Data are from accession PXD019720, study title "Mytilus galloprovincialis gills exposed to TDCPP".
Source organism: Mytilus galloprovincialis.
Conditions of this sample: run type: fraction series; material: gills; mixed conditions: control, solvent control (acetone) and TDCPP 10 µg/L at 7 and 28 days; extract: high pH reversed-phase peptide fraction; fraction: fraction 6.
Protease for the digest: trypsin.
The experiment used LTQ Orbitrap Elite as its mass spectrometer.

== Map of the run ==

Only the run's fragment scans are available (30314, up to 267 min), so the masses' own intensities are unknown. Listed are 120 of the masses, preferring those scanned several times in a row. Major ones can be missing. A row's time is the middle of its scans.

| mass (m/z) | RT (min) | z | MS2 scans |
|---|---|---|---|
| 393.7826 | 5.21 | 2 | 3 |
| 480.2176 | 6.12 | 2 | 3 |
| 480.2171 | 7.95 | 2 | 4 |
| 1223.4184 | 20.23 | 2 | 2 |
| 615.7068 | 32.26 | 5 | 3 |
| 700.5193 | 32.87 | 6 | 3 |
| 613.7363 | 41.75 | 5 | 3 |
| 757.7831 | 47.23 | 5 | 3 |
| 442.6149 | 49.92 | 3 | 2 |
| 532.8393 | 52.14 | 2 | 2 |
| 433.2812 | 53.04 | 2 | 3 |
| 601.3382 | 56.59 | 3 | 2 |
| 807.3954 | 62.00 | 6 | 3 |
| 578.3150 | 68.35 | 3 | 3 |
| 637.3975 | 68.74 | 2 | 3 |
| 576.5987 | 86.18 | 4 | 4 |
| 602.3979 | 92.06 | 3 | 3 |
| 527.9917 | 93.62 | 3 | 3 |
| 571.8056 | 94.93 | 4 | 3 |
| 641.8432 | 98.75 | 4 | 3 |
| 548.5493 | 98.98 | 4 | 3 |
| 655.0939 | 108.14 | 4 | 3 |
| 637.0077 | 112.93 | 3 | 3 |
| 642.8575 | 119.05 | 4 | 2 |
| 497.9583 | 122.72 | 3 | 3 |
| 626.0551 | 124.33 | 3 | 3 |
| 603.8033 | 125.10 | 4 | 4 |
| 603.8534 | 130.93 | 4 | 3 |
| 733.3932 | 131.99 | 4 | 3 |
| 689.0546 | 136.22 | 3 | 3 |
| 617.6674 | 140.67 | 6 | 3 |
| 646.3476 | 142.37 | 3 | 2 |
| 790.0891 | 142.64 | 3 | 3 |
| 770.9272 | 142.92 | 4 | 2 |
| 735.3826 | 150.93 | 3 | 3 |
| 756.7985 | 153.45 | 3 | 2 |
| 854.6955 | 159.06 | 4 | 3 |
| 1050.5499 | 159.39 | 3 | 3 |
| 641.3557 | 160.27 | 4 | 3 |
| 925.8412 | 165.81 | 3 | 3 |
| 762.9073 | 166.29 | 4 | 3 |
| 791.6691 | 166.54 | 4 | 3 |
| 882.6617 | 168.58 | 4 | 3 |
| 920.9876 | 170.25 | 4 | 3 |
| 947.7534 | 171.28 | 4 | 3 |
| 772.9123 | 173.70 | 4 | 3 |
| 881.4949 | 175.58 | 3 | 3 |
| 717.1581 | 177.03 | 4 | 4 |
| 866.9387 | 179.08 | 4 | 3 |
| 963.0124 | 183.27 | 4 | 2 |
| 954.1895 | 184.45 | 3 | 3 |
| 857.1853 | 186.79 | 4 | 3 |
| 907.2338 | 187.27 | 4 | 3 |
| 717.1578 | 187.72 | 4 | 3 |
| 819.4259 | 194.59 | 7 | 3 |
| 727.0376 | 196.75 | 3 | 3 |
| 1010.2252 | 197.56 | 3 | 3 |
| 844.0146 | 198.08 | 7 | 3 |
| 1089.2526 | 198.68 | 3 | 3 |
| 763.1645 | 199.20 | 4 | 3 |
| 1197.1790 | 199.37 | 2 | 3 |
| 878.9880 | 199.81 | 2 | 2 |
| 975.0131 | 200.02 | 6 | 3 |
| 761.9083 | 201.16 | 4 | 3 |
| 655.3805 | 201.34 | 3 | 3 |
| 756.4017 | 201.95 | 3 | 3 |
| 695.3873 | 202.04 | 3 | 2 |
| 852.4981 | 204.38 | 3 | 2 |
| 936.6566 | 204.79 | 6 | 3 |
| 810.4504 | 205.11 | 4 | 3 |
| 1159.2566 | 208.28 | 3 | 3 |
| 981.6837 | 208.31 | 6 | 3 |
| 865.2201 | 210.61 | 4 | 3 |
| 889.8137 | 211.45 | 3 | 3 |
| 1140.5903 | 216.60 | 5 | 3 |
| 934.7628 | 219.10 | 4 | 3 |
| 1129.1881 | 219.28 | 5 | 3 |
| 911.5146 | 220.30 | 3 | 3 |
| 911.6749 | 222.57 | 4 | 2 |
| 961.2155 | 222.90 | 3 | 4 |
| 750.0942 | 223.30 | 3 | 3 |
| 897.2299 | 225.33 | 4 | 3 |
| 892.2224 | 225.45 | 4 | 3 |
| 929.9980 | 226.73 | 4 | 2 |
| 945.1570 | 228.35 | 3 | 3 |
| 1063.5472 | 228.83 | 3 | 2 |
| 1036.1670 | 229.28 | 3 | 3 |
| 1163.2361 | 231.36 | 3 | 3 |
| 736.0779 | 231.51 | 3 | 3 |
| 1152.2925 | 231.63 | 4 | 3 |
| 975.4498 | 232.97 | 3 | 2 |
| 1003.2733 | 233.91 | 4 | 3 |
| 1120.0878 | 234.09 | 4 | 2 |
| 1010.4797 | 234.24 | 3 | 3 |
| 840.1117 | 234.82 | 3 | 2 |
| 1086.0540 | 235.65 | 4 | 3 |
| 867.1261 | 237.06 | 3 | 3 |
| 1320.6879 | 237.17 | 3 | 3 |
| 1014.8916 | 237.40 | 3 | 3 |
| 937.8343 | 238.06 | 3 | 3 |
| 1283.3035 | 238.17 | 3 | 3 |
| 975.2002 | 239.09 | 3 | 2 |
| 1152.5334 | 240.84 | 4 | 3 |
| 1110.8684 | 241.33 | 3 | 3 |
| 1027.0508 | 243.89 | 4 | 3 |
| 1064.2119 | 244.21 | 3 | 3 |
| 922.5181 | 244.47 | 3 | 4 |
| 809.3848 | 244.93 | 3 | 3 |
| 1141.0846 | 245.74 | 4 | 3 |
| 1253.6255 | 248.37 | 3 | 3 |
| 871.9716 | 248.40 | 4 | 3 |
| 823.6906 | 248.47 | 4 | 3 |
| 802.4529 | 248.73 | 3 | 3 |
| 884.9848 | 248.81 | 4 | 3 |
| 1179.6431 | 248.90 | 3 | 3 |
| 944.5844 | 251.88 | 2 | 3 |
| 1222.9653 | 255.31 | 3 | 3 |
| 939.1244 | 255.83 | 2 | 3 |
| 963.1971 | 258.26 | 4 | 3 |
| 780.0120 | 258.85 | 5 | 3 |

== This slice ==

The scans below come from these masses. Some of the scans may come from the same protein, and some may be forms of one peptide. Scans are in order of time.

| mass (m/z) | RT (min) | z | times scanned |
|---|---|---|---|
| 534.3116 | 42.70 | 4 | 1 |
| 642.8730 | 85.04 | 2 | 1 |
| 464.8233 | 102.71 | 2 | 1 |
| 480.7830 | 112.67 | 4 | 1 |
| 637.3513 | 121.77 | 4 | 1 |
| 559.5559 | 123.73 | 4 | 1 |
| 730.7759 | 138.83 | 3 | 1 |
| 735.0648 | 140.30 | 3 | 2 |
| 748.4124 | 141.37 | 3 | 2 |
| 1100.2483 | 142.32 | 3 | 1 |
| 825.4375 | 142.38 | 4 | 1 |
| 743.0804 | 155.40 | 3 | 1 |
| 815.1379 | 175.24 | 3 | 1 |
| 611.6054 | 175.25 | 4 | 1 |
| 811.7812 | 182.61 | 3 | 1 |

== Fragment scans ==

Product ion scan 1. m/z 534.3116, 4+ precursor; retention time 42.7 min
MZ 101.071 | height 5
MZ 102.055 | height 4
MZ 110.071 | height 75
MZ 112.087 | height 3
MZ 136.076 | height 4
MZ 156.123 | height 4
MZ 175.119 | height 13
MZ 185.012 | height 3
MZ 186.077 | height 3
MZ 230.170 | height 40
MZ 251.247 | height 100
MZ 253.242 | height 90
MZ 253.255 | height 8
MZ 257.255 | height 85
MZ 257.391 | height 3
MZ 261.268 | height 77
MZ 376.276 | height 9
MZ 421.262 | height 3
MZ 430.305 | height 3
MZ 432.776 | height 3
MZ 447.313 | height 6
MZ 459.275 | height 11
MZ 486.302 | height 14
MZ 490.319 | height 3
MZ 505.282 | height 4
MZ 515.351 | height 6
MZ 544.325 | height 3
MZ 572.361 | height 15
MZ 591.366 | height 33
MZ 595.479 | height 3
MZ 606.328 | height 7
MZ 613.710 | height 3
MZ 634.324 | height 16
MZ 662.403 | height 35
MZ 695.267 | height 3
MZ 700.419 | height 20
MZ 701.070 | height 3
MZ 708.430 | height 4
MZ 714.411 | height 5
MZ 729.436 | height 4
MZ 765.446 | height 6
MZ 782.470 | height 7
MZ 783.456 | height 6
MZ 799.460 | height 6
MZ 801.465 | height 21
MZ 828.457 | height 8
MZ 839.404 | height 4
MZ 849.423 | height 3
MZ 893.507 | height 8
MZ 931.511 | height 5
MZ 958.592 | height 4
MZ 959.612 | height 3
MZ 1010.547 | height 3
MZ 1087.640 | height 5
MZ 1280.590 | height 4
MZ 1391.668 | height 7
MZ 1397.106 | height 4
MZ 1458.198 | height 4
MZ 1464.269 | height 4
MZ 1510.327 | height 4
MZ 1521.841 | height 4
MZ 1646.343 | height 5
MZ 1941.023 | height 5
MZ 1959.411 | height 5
What it could be: not identified

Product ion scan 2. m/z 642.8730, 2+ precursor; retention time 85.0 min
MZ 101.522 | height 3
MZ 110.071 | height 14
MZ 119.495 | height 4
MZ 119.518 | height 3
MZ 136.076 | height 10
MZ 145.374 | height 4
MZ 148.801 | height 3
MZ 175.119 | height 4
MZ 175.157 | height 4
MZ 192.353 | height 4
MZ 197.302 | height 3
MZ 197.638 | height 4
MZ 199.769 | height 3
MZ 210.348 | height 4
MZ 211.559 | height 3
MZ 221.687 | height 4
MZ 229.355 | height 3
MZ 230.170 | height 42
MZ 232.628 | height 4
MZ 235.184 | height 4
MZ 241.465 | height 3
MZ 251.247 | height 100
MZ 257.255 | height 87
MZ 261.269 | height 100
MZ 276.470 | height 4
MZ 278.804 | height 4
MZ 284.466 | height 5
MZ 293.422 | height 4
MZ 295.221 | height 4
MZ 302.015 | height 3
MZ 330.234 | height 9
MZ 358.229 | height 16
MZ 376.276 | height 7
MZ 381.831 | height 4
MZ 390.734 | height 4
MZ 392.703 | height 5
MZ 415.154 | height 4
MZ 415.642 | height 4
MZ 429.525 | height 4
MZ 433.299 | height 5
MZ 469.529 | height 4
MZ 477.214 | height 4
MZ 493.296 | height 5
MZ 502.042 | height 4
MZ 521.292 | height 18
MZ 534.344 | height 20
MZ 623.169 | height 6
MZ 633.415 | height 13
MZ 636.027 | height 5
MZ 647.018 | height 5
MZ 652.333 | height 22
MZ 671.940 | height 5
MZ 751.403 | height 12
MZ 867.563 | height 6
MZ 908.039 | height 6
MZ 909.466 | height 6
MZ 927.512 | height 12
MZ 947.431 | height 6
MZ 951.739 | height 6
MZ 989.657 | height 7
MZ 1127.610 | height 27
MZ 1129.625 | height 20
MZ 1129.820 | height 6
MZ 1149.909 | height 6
What it could be:
#1 [TMT6plex]-QYMVTGK[TMT6plex], probability 99%
Marked peaks: 136.076 is Imm-Y, 230.170 is intact tag, 330.234 is a1, 358.229 is b1, 376.276 is y1, 433.299 is y2, 493.296 is a2, 521.292 is b2, 534.344 is y3, 633.415 is y4, 652.333 is b3, 751.403 is b4, 909.466 is b6, 927.512 is y6

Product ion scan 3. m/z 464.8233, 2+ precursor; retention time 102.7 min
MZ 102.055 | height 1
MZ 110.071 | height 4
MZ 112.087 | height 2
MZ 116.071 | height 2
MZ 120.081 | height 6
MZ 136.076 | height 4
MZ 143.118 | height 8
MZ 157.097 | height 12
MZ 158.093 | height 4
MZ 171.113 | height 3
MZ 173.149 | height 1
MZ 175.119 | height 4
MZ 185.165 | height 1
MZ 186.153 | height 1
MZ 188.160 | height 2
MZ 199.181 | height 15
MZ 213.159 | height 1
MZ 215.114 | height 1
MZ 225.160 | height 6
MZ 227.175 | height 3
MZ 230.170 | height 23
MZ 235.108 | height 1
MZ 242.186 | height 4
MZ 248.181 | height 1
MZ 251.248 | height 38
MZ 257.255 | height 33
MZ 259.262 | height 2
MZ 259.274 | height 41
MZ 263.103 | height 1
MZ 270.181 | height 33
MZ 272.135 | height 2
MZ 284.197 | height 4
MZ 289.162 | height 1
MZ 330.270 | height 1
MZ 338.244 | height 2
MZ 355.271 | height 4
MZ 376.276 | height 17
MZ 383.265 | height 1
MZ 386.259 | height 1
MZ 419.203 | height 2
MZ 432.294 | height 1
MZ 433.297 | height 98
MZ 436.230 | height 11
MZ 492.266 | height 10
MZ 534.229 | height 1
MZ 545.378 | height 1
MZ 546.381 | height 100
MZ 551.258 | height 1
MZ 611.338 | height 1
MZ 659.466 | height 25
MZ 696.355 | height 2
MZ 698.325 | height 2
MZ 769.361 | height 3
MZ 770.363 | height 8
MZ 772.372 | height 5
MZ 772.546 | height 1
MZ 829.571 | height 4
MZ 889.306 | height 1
What it could be:
#1 VGLIIGK[TMT6plex], probability 99%
Marked peaks: 143.118 is int. GL-CO, 157.097 is b2, 171.113 is int. GL, 199.181 is int. LI-CO, 227.175 is int. LI, 230.170 is intact tag, 242.186 is a3, 270.181 is b3, 284.197 is int. GLI, 355.271 is a4, 376.276 is y1, 383.265 is b4, 433.297 is y2, 546.381 is y3, 659.466 is y4, 772.546 is y5, 829.571 is y6

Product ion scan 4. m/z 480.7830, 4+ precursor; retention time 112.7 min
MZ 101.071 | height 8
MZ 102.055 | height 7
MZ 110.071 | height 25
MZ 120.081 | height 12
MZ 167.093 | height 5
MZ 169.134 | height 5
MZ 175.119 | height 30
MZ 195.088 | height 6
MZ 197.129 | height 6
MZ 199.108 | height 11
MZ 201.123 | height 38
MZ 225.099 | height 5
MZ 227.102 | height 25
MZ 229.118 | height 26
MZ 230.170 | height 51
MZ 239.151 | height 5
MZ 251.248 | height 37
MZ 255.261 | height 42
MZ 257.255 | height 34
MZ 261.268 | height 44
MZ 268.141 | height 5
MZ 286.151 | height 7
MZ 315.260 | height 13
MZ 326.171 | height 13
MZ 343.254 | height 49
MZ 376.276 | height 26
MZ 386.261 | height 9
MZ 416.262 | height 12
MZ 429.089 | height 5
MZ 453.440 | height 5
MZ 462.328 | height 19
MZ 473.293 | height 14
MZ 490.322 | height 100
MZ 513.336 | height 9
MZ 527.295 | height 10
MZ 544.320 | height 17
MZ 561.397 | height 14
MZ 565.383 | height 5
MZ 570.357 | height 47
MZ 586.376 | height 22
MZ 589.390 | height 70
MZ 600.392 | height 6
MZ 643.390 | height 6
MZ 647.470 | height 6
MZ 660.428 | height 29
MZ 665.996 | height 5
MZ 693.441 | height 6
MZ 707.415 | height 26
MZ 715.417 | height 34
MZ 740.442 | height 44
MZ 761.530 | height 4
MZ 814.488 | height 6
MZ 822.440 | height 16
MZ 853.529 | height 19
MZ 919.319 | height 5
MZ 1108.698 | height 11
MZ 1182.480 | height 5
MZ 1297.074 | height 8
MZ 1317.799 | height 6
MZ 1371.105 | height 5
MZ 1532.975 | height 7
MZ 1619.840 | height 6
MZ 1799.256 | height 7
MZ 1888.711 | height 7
What it could be:
#1 [TMT6plex]-LFVAPEVIDHGHK[TMT6plex], probability 99%
Marked peaks: 102.055 is Imm-E, 110.071 is Imm-H, 120.081 is Imm-F, 230.170 is intact tag, 315.260 is a1, 326.171 is int. PEV, 343.254 is b1, 376.276 is y1, 462.328 is a2, 490.322 is b2, 513.336 is y2, 561.397 is a3, 570.357 is y3, 589.390 is b3, 660.428 is b4, 707.415 is y4, 822.440 is y5

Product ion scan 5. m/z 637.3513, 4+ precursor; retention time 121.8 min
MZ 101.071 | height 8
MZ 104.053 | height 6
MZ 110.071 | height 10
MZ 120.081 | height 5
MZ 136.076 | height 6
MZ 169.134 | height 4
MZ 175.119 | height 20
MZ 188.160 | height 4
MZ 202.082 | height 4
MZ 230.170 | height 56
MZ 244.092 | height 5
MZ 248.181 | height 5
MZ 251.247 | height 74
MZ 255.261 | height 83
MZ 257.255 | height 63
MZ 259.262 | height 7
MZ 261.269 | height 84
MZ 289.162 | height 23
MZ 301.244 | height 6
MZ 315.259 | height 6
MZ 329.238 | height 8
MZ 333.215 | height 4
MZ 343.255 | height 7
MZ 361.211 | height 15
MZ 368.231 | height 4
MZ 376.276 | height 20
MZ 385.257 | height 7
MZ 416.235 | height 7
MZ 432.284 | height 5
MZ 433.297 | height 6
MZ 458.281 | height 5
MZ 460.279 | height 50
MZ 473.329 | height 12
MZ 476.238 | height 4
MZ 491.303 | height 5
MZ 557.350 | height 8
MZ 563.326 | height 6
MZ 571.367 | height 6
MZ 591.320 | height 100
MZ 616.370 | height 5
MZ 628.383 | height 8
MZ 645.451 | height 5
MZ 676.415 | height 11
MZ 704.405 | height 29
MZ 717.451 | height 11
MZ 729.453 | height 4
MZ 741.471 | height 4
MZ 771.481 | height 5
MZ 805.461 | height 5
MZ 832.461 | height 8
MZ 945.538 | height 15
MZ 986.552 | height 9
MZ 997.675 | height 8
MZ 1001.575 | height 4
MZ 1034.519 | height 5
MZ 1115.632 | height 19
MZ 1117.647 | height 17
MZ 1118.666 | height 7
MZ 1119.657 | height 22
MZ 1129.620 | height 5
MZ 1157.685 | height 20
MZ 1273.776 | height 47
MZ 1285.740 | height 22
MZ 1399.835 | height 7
What it could be:
#1 [TMT6plex]-MVMIQDSNIQTANEK[TMT6plex]PLR, probability 99%
Marked peaks: 101.071 is Imm-Q, 104.053 is Imm-M, 175.119 is y1, 230.170 is intact tag, 333.215 is a1, 361.211 is b1, 368.231 is y3-NH3, 385.257 is y3, 432.284 is a2, 460.279 is b2, 563.326 is a3, 591.320 is b3, 704.405 is b4, 832.461 is b5, 1034.519 is b7, 1157.685 is y8, 1285.740 is y9

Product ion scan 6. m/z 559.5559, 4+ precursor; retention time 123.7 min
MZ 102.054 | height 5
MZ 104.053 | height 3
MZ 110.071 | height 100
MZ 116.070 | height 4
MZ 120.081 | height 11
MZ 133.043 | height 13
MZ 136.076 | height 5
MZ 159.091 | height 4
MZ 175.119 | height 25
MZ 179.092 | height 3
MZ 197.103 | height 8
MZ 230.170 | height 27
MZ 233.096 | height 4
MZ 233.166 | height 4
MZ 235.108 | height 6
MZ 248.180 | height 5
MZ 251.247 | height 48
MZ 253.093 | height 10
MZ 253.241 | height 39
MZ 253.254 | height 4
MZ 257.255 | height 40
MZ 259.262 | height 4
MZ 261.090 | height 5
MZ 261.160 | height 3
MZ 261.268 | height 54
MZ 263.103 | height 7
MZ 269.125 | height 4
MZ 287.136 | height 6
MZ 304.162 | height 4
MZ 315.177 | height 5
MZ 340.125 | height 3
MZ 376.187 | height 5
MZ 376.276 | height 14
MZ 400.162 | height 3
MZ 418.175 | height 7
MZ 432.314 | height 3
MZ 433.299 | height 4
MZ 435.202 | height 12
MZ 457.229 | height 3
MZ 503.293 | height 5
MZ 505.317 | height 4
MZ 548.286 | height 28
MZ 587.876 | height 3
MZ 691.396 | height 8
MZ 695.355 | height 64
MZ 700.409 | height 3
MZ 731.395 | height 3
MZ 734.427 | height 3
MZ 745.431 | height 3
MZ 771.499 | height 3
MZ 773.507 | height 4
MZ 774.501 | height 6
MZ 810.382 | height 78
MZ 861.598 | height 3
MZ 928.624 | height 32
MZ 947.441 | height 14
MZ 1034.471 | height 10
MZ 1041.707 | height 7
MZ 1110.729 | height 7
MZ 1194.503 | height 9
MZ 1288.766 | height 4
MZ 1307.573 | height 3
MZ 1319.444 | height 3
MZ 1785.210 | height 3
What it could be:
#1 [TMT6plex]-K[TMT6plex]IVELC[Carbamidomethyl]SHDFLMER, probability 99%
Marked peaks: 102.054 is Imm-E, 104.053 is Imm-M, 110.071 is Imm-H, 120.081 is Imm-F, 133.043 is Imm-C(cam), 175.119 is y1, 230.170 is intact tag, 233.096 is int. ME-CO, 233.166 is int. FL-CO, 235.108 is int. DF-CO, 253.093 is int. HD, 261.090 is int. ME, 261.160 is int. FL, 263.103 is int. DF, 287.136 is y2-NH3, 304.162 is y2, 340.125 is int. SHD, 376.187 is int. DFL, 400.162 is int. HDF, 418.175 is y3-NH3, 435.202 is y3, 548.286 is y4, 695.355 is y5, 810.382 is y6, 928.624 is b4, 947.441 is y7, 1034.471 is y8, 1041.707 is b5, 1194.503 is y9, 1288.766 is b7

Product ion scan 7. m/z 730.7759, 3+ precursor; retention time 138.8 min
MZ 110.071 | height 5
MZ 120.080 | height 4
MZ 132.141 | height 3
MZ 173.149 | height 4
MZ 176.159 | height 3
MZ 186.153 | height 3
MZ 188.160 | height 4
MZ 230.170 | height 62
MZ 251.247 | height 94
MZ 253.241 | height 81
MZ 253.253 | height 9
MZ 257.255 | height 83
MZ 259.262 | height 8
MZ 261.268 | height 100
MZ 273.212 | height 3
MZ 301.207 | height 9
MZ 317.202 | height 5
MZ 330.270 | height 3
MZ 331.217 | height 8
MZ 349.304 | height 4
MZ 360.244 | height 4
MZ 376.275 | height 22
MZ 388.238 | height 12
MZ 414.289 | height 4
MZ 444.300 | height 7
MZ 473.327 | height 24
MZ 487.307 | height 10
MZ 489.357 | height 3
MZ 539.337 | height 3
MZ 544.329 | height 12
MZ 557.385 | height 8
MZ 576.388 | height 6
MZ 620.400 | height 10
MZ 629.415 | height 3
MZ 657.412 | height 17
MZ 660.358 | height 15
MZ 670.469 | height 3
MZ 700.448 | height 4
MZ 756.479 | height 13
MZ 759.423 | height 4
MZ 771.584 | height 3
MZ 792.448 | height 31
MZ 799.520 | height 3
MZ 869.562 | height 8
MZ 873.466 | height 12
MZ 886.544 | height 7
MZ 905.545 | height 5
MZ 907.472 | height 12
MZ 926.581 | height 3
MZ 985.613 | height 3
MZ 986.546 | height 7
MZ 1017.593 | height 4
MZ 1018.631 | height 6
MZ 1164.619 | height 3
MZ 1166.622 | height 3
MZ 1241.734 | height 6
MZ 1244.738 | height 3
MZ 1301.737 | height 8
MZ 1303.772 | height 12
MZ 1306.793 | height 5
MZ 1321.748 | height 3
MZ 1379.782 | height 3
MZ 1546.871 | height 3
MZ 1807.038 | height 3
What it could be:
#1 [TMT6plex]-SAVGIVIGK[TMT6plex]N[Deamidated]GDMIK[TMT6plex], probability 99%
Marked peaks: 230.170 is intact tag, 317.202 is b1, 360.244 is a2, 376.275 is y1, 388.238 is b2, 487.307 is b3, 489.357 is y2, 544.329 is b4, 620.400 is y3, 629.415 is a5, 657.412 is b5, 756.479 is b6, 792.448 is y5, 869.562 is b7, 907.472 is y6, 926.581 is b8, 1321.748 is y8

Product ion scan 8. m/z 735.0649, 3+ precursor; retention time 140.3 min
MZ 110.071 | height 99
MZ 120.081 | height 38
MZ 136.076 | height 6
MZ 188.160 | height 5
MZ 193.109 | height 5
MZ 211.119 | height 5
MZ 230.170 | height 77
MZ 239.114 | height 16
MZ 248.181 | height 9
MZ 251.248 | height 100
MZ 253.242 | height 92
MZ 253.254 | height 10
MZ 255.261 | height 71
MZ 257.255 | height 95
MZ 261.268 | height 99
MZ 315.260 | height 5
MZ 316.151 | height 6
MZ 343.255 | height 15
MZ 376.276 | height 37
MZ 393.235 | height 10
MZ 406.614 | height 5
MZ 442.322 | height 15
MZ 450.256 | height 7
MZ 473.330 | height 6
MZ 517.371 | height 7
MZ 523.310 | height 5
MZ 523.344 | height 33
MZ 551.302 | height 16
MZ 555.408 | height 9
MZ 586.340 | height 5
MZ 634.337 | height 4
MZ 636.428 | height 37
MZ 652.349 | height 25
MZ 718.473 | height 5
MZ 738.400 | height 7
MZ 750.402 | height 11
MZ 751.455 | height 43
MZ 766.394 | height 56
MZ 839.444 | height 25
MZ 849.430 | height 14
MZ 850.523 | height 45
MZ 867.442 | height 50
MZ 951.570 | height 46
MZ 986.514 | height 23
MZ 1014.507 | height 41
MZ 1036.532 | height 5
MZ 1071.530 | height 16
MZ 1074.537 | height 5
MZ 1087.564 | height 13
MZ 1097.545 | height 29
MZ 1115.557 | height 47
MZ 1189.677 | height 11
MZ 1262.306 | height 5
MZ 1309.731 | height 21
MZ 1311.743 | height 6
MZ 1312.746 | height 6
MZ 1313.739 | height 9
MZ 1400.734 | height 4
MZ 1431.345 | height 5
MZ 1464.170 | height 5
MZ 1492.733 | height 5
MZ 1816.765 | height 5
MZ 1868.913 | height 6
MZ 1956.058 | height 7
What it could be:
#1 [TMT6plex]-YGTTNTFTHTVDIFK[TMT6plex], probability 99%
Marked peaks: 110.071 is Imm-H, 120.081 is Imm-F, 136.076 is Imm-Y, 211.119 is int. TH-CO, 230.170 is intact tag, 239.114 is int. TH, 316.151 is int. TVD, 376.276 is y1, 393.235 is b1, 450.256 is b2, 523.310 is a3, 523.344 is y2, 551.302 is b3, 586.340 is y8-H2O++, 634.337 is b4-H2O, 636.428 is y3, 652.349 is b4, 738.400 is a5, 751.455 is y4, 766.394 is b5, 839.444 is a6, 849.430 is b6-H2O, 850.523 is y5, 867.442 is b6, 951.570 is y6, 986.514 is a7, 1014.507 is b7, 1087.564 is a8, 1097.545 is b8-H2O, 1115.557 is b8, 1189.677 is y8

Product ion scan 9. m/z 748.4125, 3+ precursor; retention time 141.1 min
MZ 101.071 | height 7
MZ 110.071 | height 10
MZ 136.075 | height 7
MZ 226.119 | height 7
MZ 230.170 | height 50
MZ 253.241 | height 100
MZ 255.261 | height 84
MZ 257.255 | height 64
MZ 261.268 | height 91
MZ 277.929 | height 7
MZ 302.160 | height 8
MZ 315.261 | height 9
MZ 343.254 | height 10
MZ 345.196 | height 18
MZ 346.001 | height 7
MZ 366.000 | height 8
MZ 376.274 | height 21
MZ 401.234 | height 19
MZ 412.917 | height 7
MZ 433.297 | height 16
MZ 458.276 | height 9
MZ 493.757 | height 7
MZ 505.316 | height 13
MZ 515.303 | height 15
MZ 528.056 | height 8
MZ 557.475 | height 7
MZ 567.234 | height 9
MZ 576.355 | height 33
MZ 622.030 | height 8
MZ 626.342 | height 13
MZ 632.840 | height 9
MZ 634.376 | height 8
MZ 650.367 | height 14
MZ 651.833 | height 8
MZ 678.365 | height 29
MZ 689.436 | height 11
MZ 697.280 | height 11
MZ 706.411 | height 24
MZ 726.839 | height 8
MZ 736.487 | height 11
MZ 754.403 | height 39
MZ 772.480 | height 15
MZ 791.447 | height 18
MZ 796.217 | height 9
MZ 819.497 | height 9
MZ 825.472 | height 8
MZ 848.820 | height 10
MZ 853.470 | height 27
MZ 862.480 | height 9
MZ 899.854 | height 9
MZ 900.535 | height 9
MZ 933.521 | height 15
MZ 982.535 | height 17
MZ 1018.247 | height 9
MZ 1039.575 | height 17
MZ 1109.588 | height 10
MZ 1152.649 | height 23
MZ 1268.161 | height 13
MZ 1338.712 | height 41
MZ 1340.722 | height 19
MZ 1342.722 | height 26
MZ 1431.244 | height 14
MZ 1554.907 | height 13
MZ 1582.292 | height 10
What it could be:
#1 [TMT6plex]-GNPQQVQQAVQM[Oxidation]IAEK[TMT6plex], probability 99%
Marked peaks: 101.071 is Imm-Q, 230.170 is intact tag, 376.274 is y1, 401.234 is b2, 505.316 is y2, 576.355 is y3, 626.342 is b4, 689.436 is y4, 754.403 is b5, 825.472 is a6, 853.470 is b6, 900.535 is y6-CH4SO, 1109.588 is b8

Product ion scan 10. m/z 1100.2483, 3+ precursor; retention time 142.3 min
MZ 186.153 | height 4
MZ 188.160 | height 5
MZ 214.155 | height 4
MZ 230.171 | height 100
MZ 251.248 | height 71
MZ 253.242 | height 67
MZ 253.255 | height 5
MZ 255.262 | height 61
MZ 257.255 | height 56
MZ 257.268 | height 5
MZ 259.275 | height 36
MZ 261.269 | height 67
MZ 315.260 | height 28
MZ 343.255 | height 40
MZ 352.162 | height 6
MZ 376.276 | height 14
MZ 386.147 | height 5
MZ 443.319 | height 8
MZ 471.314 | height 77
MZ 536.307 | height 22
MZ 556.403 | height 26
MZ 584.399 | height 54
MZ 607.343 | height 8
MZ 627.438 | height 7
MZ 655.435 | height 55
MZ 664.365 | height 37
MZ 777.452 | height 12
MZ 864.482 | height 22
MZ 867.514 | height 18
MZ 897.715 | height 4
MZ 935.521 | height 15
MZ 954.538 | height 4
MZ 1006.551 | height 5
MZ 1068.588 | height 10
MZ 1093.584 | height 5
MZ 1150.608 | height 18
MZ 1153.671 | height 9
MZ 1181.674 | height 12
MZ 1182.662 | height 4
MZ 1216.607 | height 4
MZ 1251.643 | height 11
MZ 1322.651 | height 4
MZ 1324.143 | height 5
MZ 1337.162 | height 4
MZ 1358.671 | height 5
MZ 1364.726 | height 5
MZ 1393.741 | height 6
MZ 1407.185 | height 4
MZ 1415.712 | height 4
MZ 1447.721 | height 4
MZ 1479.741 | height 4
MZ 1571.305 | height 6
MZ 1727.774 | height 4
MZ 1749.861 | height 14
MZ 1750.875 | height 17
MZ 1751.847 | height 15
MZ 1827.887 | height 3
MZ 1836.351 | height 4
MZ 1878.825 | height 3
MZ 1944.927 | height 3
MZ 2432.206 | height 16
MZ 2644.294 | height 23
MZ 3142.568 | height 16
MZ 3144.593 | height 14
What it could be:
#1 [TMT6plex]-IQIAPDSGGLPDRPC[Carbamidomethyl]QLTGSAASIGAC[Carbamidomethyl]K[TMT6plex], probability 99%
Marked peaks: 230.171 is intact tag, 315.260 is a1, 343.255 is b1, 376.276 is y1, 386.147 is int. PC[Carbamidomethyl]Q, 443.319 is a2, 471.314 is b2, 536.307 is y2, 556.403 is a3, 584.399 is b3, 607.343 is y3, 627.438 is a4, 655.435 is b4, 664.365 is y4, 777.452 is y5, 864.482 is y6, 867.514 is b6, 935.521 is y7, 954.538 is b7, 1006.551 is y8, 1068.588 is b9, 1093.584 is y9, 1150.608 is y10, 1153.671 is a10, 1181.674 is b10, 1216.607 is y22++, 1251.643 is y11, 1322.651 is y24++, 1364.726 is y12, 1393.741 is b12, 1749.861 is y15, 1750.875 is y15 isotope, 2432.206 is y22, 2644.294 is y24

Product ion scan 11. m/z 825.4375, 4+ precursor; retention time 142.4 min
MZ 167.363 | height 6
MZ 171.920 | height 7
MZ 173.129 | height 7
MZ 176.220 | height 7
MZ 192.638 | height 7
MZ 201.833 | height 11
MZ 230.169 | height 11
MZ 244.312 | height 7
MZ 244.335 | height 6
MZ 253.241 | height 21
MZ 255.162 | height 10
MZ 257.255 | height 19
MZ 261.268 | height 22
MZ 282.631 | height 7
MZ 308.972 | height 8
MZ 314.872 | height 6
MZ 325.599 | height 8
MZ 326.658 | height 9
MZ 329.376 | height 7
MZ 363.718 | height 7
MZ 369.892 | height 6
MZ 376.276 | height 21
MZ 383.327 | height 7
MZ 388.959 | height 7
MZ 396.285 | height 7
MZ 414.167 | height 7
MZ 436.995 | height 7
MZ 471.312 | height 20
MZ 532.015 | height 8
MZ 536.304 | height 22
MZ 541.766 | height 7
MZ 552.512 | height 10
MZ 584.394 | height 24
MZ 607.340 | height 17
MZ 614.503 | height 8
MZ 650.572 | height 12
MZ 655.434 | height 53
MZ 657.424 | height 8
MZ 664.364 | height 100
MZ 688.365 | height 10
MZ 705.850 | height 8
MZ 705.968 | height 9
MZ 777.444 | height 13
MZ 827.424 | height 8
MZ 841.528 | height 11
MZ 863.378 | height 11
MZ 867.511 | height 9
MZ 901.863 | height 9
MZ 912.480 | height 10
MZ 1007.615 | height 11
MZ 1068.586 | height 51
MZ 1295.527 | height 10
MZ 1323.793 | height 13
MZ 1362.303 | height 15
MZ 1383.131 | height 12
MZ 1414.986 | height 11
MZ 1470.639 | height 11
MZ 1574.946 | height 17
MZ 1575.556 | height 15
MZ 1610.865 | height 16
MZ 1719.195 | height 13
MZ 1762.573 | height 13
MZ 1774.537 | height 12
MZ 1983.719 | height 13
Same neutral mass as scan 10, at another charge and at about the same time. Recurring here: that scan's b4, b6, b9, y1, y2, y3, y4 and y5.
What it could be:
#1 [TMT6plex]-IQIAPDSGGLPDRPC[Carbamidomethyl]QLTGSAASIGAC[Carbamidomethyl]K[TMT6plex], probability 90%
Marked peaks: 230.169 is intact tag, 376.276 is y1, 471.312 is b2, 536.304 is y2, 584.394 is b3, 607.340 is y3, 655.434 is b4, 664.364 is y4, 777.444 is y5, 867.511 is b6, 1068.586 is b9

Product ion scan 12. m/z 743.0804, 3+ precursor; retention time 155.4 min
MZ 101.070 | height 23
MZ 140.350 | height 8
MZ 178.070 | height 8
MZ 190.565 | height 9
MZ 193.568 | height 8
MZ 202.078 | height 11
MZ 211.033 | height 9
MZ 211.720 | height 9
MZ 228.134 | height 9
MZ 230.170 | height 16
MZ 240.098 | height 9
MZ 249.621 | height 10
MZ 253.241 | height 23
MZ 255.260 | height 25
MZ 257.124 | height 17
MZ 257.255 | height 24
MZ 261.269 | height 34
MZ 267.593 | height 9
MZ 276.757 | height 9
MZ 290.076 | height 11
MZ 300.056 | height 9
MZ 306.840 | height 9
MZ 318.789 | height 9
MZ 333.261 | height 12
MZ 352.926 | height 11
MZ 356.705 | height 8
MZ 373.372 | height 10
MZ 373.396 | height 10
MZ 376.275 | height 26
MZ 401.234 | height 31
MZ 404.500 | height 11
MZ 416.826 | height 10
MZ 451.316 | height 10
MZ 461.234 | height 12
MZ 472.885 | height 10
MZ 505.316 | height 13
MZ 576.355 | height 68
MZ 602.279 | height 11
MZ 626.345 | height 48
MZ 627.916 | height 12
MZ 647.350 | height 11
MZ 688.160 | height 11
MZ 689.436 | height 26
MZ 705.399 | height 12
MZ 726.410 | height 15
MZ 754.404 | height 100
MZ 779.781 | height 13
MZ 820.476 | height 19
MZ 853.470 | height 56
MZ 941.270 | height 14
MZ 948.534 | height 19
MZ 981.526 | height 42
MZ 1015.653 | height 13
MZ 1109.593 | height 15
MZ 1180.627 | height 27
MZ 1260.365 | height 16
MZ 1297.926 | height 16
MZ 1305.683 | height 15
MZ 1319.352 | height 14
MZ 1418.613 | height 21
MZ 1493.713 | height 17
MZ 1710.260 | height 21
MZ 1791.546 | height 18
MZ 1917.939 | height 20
Against scan 9, the neutral mass is about 16.00 Da lighter. Shared peaks include that scan's b4, b5, b6, b8, y1, y2, y3 and y4.
What it could be:
#1 [TMT6plex]-GNPQQVQQAVQMIAEK[TMT6plex], probability 99%
Marked peaks: 101.070 is Imm-Q, 228.134 is int. QV, 230.170 is intact tag, 257.124 is int. QQ, 376.275 is y1, 401.234 is b2, 505.316 is y2, 576.355 is y3, 626.345 is b4, 689.436 is y4, 726.410 is a5, 754.404 is b5, 820.476 is y5, 853.470 is b6, 948.534 is y6, 981.526 is b7, 1109.593 is b8, 1180.627 is b9

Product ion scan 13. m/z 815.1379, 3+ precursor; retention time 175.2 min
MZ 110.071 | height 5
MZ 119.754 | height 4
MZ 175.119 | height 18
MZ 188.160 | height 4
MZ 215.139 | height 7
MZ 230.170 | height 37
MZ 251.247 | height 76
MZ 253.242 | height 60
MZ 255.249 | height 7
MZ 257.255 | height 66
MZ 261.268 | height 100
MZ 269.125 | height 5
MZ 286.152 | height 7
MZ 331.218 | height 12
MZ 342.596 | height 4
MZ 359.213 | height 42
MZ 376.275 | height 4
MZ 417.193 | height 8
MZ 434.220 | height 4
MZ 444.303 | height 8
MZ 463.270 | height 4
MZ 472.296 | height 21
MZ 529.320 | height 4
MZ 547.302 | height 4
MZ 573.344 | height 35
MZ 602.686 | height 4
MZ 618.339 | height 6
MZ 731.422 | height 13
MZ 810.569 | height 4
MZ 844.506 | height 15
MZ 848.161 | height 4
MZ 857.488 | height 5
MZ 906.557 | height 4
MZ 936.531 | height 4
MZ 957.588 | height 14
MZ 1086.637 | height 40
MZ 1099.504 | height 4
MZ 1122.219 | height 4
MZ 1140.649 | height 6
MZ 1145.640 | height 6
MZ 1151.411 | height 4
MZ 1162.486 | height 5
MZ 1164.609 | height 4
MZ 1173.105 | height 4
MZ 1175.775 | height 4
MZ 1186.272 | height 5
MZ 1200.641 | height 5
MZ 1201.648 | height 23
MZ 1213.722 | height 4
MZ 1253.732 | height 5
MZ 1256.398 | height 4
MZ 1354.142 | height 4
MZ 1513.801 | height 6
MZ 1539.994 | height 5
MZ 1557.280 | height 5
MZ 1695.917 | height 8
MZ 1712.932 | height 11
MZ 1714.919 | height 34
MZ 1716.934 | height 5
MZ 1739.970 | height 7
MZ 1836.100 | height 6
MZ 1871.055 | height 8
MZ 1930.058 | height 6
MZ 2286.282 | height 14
What it could be:
#1 [TMT6plex]-EITPSQK[TMT6plex]DEILIAIMQR, probability 99%
Marked peaks: 175.119 is y1, 230.170 is intact tag, 286.152 is y2-NH3, 331.218 is a1, 359.213 is b1, 417.193 is y3-NH3, 434.220 is y3, 444.303 is a2, 472.296 is b2, 547.302 is y4, 573.344 is b3, 618.339 is y5, 731.422 is y6, 844.506 is y7, 957.588 is y8, 1086.637 is y9, 1201.648 is y10, 1871.055 is y14

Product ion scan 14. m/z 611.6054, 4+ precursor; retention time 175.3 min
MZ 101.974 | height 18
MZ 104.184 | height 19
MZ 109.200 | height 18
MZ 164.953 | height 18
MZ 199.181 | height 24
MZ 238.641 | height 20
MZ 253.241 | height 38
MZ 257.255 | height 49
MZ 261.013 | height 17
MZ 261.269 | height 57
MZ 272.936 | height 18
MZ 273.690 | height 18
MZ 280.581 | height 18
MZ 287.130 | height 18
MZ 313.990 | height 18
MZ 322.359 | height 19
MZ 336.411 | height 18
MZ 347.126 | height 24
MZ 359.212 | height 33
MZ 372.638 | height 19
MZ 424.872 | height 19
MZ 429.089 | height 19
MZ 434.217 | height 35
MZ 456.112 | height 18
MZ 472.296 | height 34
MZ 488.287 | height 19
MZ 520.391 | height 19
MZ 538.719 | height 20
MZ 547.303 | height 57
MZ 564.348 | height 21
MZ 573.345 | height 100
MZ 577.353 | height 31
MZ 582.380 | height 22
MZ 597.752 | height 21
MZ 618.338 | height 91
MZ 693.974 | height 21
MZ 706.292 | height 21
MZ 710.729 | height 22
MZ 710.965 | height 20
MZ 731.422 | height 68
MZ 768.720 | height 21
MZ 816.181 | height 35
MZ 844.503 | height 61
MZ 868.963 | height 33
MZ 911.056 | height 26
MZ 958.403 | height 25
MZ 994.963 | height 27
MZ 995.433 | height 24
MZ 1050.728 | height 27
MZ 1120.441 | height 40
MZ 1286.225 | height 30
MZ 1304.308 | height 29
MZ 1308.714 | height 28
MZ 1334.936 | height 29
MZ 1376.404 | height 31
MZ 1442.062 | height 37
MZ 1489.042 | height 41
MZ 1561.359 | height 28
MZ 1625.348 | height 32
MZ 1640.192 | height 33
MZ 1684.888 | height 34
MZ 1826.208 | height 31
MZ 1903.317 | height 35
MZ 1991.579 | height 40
Same neutral mass as scan 13, at another charge and at about the same time. Recurring here: that scan's b1, b2, b3, y3, y4, y5, y6 and y7.
What it could be:
#1 [TMT6plex]-EITPSQK[TMT6plex]DEILIAIMQR, probability 99%
Marked peaks: 359.212 is b1, 434.217 is y3, 472.296 is b2, 547.303 is y4, 573.345 is b3, 618.338 is y5, 731.422 is y6, 844.503 is y7

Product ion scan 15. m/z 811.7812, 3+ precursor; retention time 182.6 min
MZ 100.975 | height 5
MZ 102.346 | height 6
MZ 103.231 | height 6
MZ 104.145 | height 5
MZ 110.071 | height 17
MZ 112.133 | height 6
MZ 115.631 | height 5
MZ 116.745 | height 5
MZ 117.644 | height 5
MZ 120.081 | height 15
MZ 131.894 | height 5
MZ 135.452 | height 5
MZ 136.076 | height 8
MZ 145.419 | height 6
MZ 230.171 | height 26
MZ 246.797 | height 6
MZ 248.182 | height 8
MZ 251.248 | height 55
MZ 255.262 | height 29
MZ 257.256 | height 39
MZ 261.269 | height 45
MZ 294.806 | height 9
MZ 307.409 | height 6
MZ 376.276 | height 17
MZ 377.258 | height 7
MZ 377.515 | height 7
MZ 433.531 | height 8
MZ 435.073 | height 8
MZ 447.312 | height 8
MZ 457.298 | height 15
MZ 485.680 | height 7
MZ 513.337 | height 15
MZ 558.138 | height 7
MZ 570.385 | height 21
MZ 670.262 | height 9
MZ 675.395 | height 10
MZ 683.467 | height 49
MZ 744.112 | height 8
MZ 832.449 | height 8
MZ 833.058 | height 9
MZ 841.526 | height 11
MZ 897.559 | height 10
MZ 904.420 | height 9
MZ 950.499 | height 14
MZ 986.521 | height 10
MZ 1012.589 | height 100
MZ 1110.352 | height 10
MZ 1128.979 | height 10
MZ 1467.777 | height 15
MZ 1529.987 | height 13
What it could be:
#1 [TMT6plex]-QVIIVDDIFGEAATSMHK[TMT6plex] picked at isotope +1, probability 90%
Marked peaks: 110.071 is Imm-H, 120.081 is Imm-F, 230.171 is intact tag, 376.276 is y1, 457.298 is b2, 513.337 is y2, 570.385 is b3, 683.467 is b4, 832.449 is y5, 897.559 is b6, 1012.589 is b7

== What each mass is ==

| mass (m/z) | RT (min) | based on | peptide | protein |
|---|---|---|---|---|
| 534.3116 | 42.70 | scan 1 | no label | - |
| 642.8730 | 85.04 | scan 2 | [TMT6plex]-QYMVTGK[TMT6plex] | Betaine-homocysteine S-methyltransferase (A0A8B6E202) |
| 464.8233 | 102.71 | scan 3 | VGLIIGK[TMT6plex] | Far upstream element-binding protein (A0A8B6FWW3) |
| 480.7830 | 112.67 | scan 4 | [TMT6plex]-LFVAPEVIDHGHK[TMT6plex] | YLP motif-containing protein 1 (A0A8B6HM73) |
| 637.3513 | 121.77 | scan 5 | [TMT6plex]-MVMIQDSNIQTANEK[TMT6plex]PLR | Far upstream element-binding protein (A0A8B6FWW3) |
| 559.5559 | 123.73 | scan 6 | [TMT6plex]-K[TMT6plex]IVELC[Carbamidomethyl]SHDFLMER | Novel STAND NTPase 3 domain-containing protein (A0A8B6DXU5) |
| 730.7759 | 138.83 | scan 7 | [TMT6plex]-SAVGIVIGK[TMT6plex]N[Deamidated]GDMIK[TMT6plex] | Far upstream element-binding protein (A0A8B6FWW3) |
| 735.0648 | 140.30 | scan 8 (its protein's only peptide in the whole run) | [TMT6plex]-YGTTNTFTHTVDIFK[TMT6plex] | Ig-like domain-containing protein (A0A8B6C7W9) (rests on one peptide) |
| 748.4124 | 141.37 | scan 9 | [TMT6plex]-GNPQQVQQAVQM[Oxidation]IAEK[TMT6plex] | Far upstream element-binding protein (A0A8B6FWW3) |
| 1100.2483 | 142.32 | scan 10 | [TMT6plex]-IQIAPDSGGLPDRPC[Carbamidomethyl]QLTGSAASIGAC[Carbamidomethyl]K[TMT6plex] | Far upstream element-binding protein (A0A8B6FWW3) |
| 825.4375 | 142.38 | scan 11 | [TMT6plex]-IQIAPDSGGLPDRPC[Carbamidomethyl]QLTGSAASIGAC[Carbamidomethyl]K[TMT6plex] | Far upstream element-binding protein (A0A8B6FWW3) |
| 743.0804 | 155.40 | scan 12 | [TMT6plex]-GNPQQVQQAVQMIAEK[TMT6plex] | Far upstream element-binding protein (A0A8B6FWW3) |
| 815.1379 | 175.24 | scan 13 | [TMT6plex]-EITPSQK[TMT6plex]DEILIAIMQR | Novel STAND NTPase 3 domain-containing protein (A0A8B6DXU5) |
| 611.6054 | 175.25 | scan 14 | [TMT6plex]-EITPSQK[TMT6plex]DEILIAIMQR | Novel STAND NTPase 3 domain-containing protein (A0A8B6DXU5) |
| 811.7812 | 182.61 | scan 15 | [TMT6plex]-QVIIVDDIFGEAATSMHK[TMT6plex] picked at isotope +1 | Novel STAND NTPase 3 domain-containing protein (A0A8B6DXU5) |

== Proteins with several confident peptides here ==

- Scans 3, 5, 7, 9, 10, 11 and 12: 5 peptides of Far upstream element-binding protein (MGAL_10B027877, A0A8B6FWW3). These scans cover residues 124-130, 146-173, 244-261, 310-324 and 474-489 of its 727 residues.
- Scans 6, 13, 14 and 15: 3 peptides of Novel STAND NTPase 3 domain-containing protein (MGAL_10B011578, A0A8B6DXU5). These scans cover residues 237-254, 484-497 and 934-950 of its 962 residues.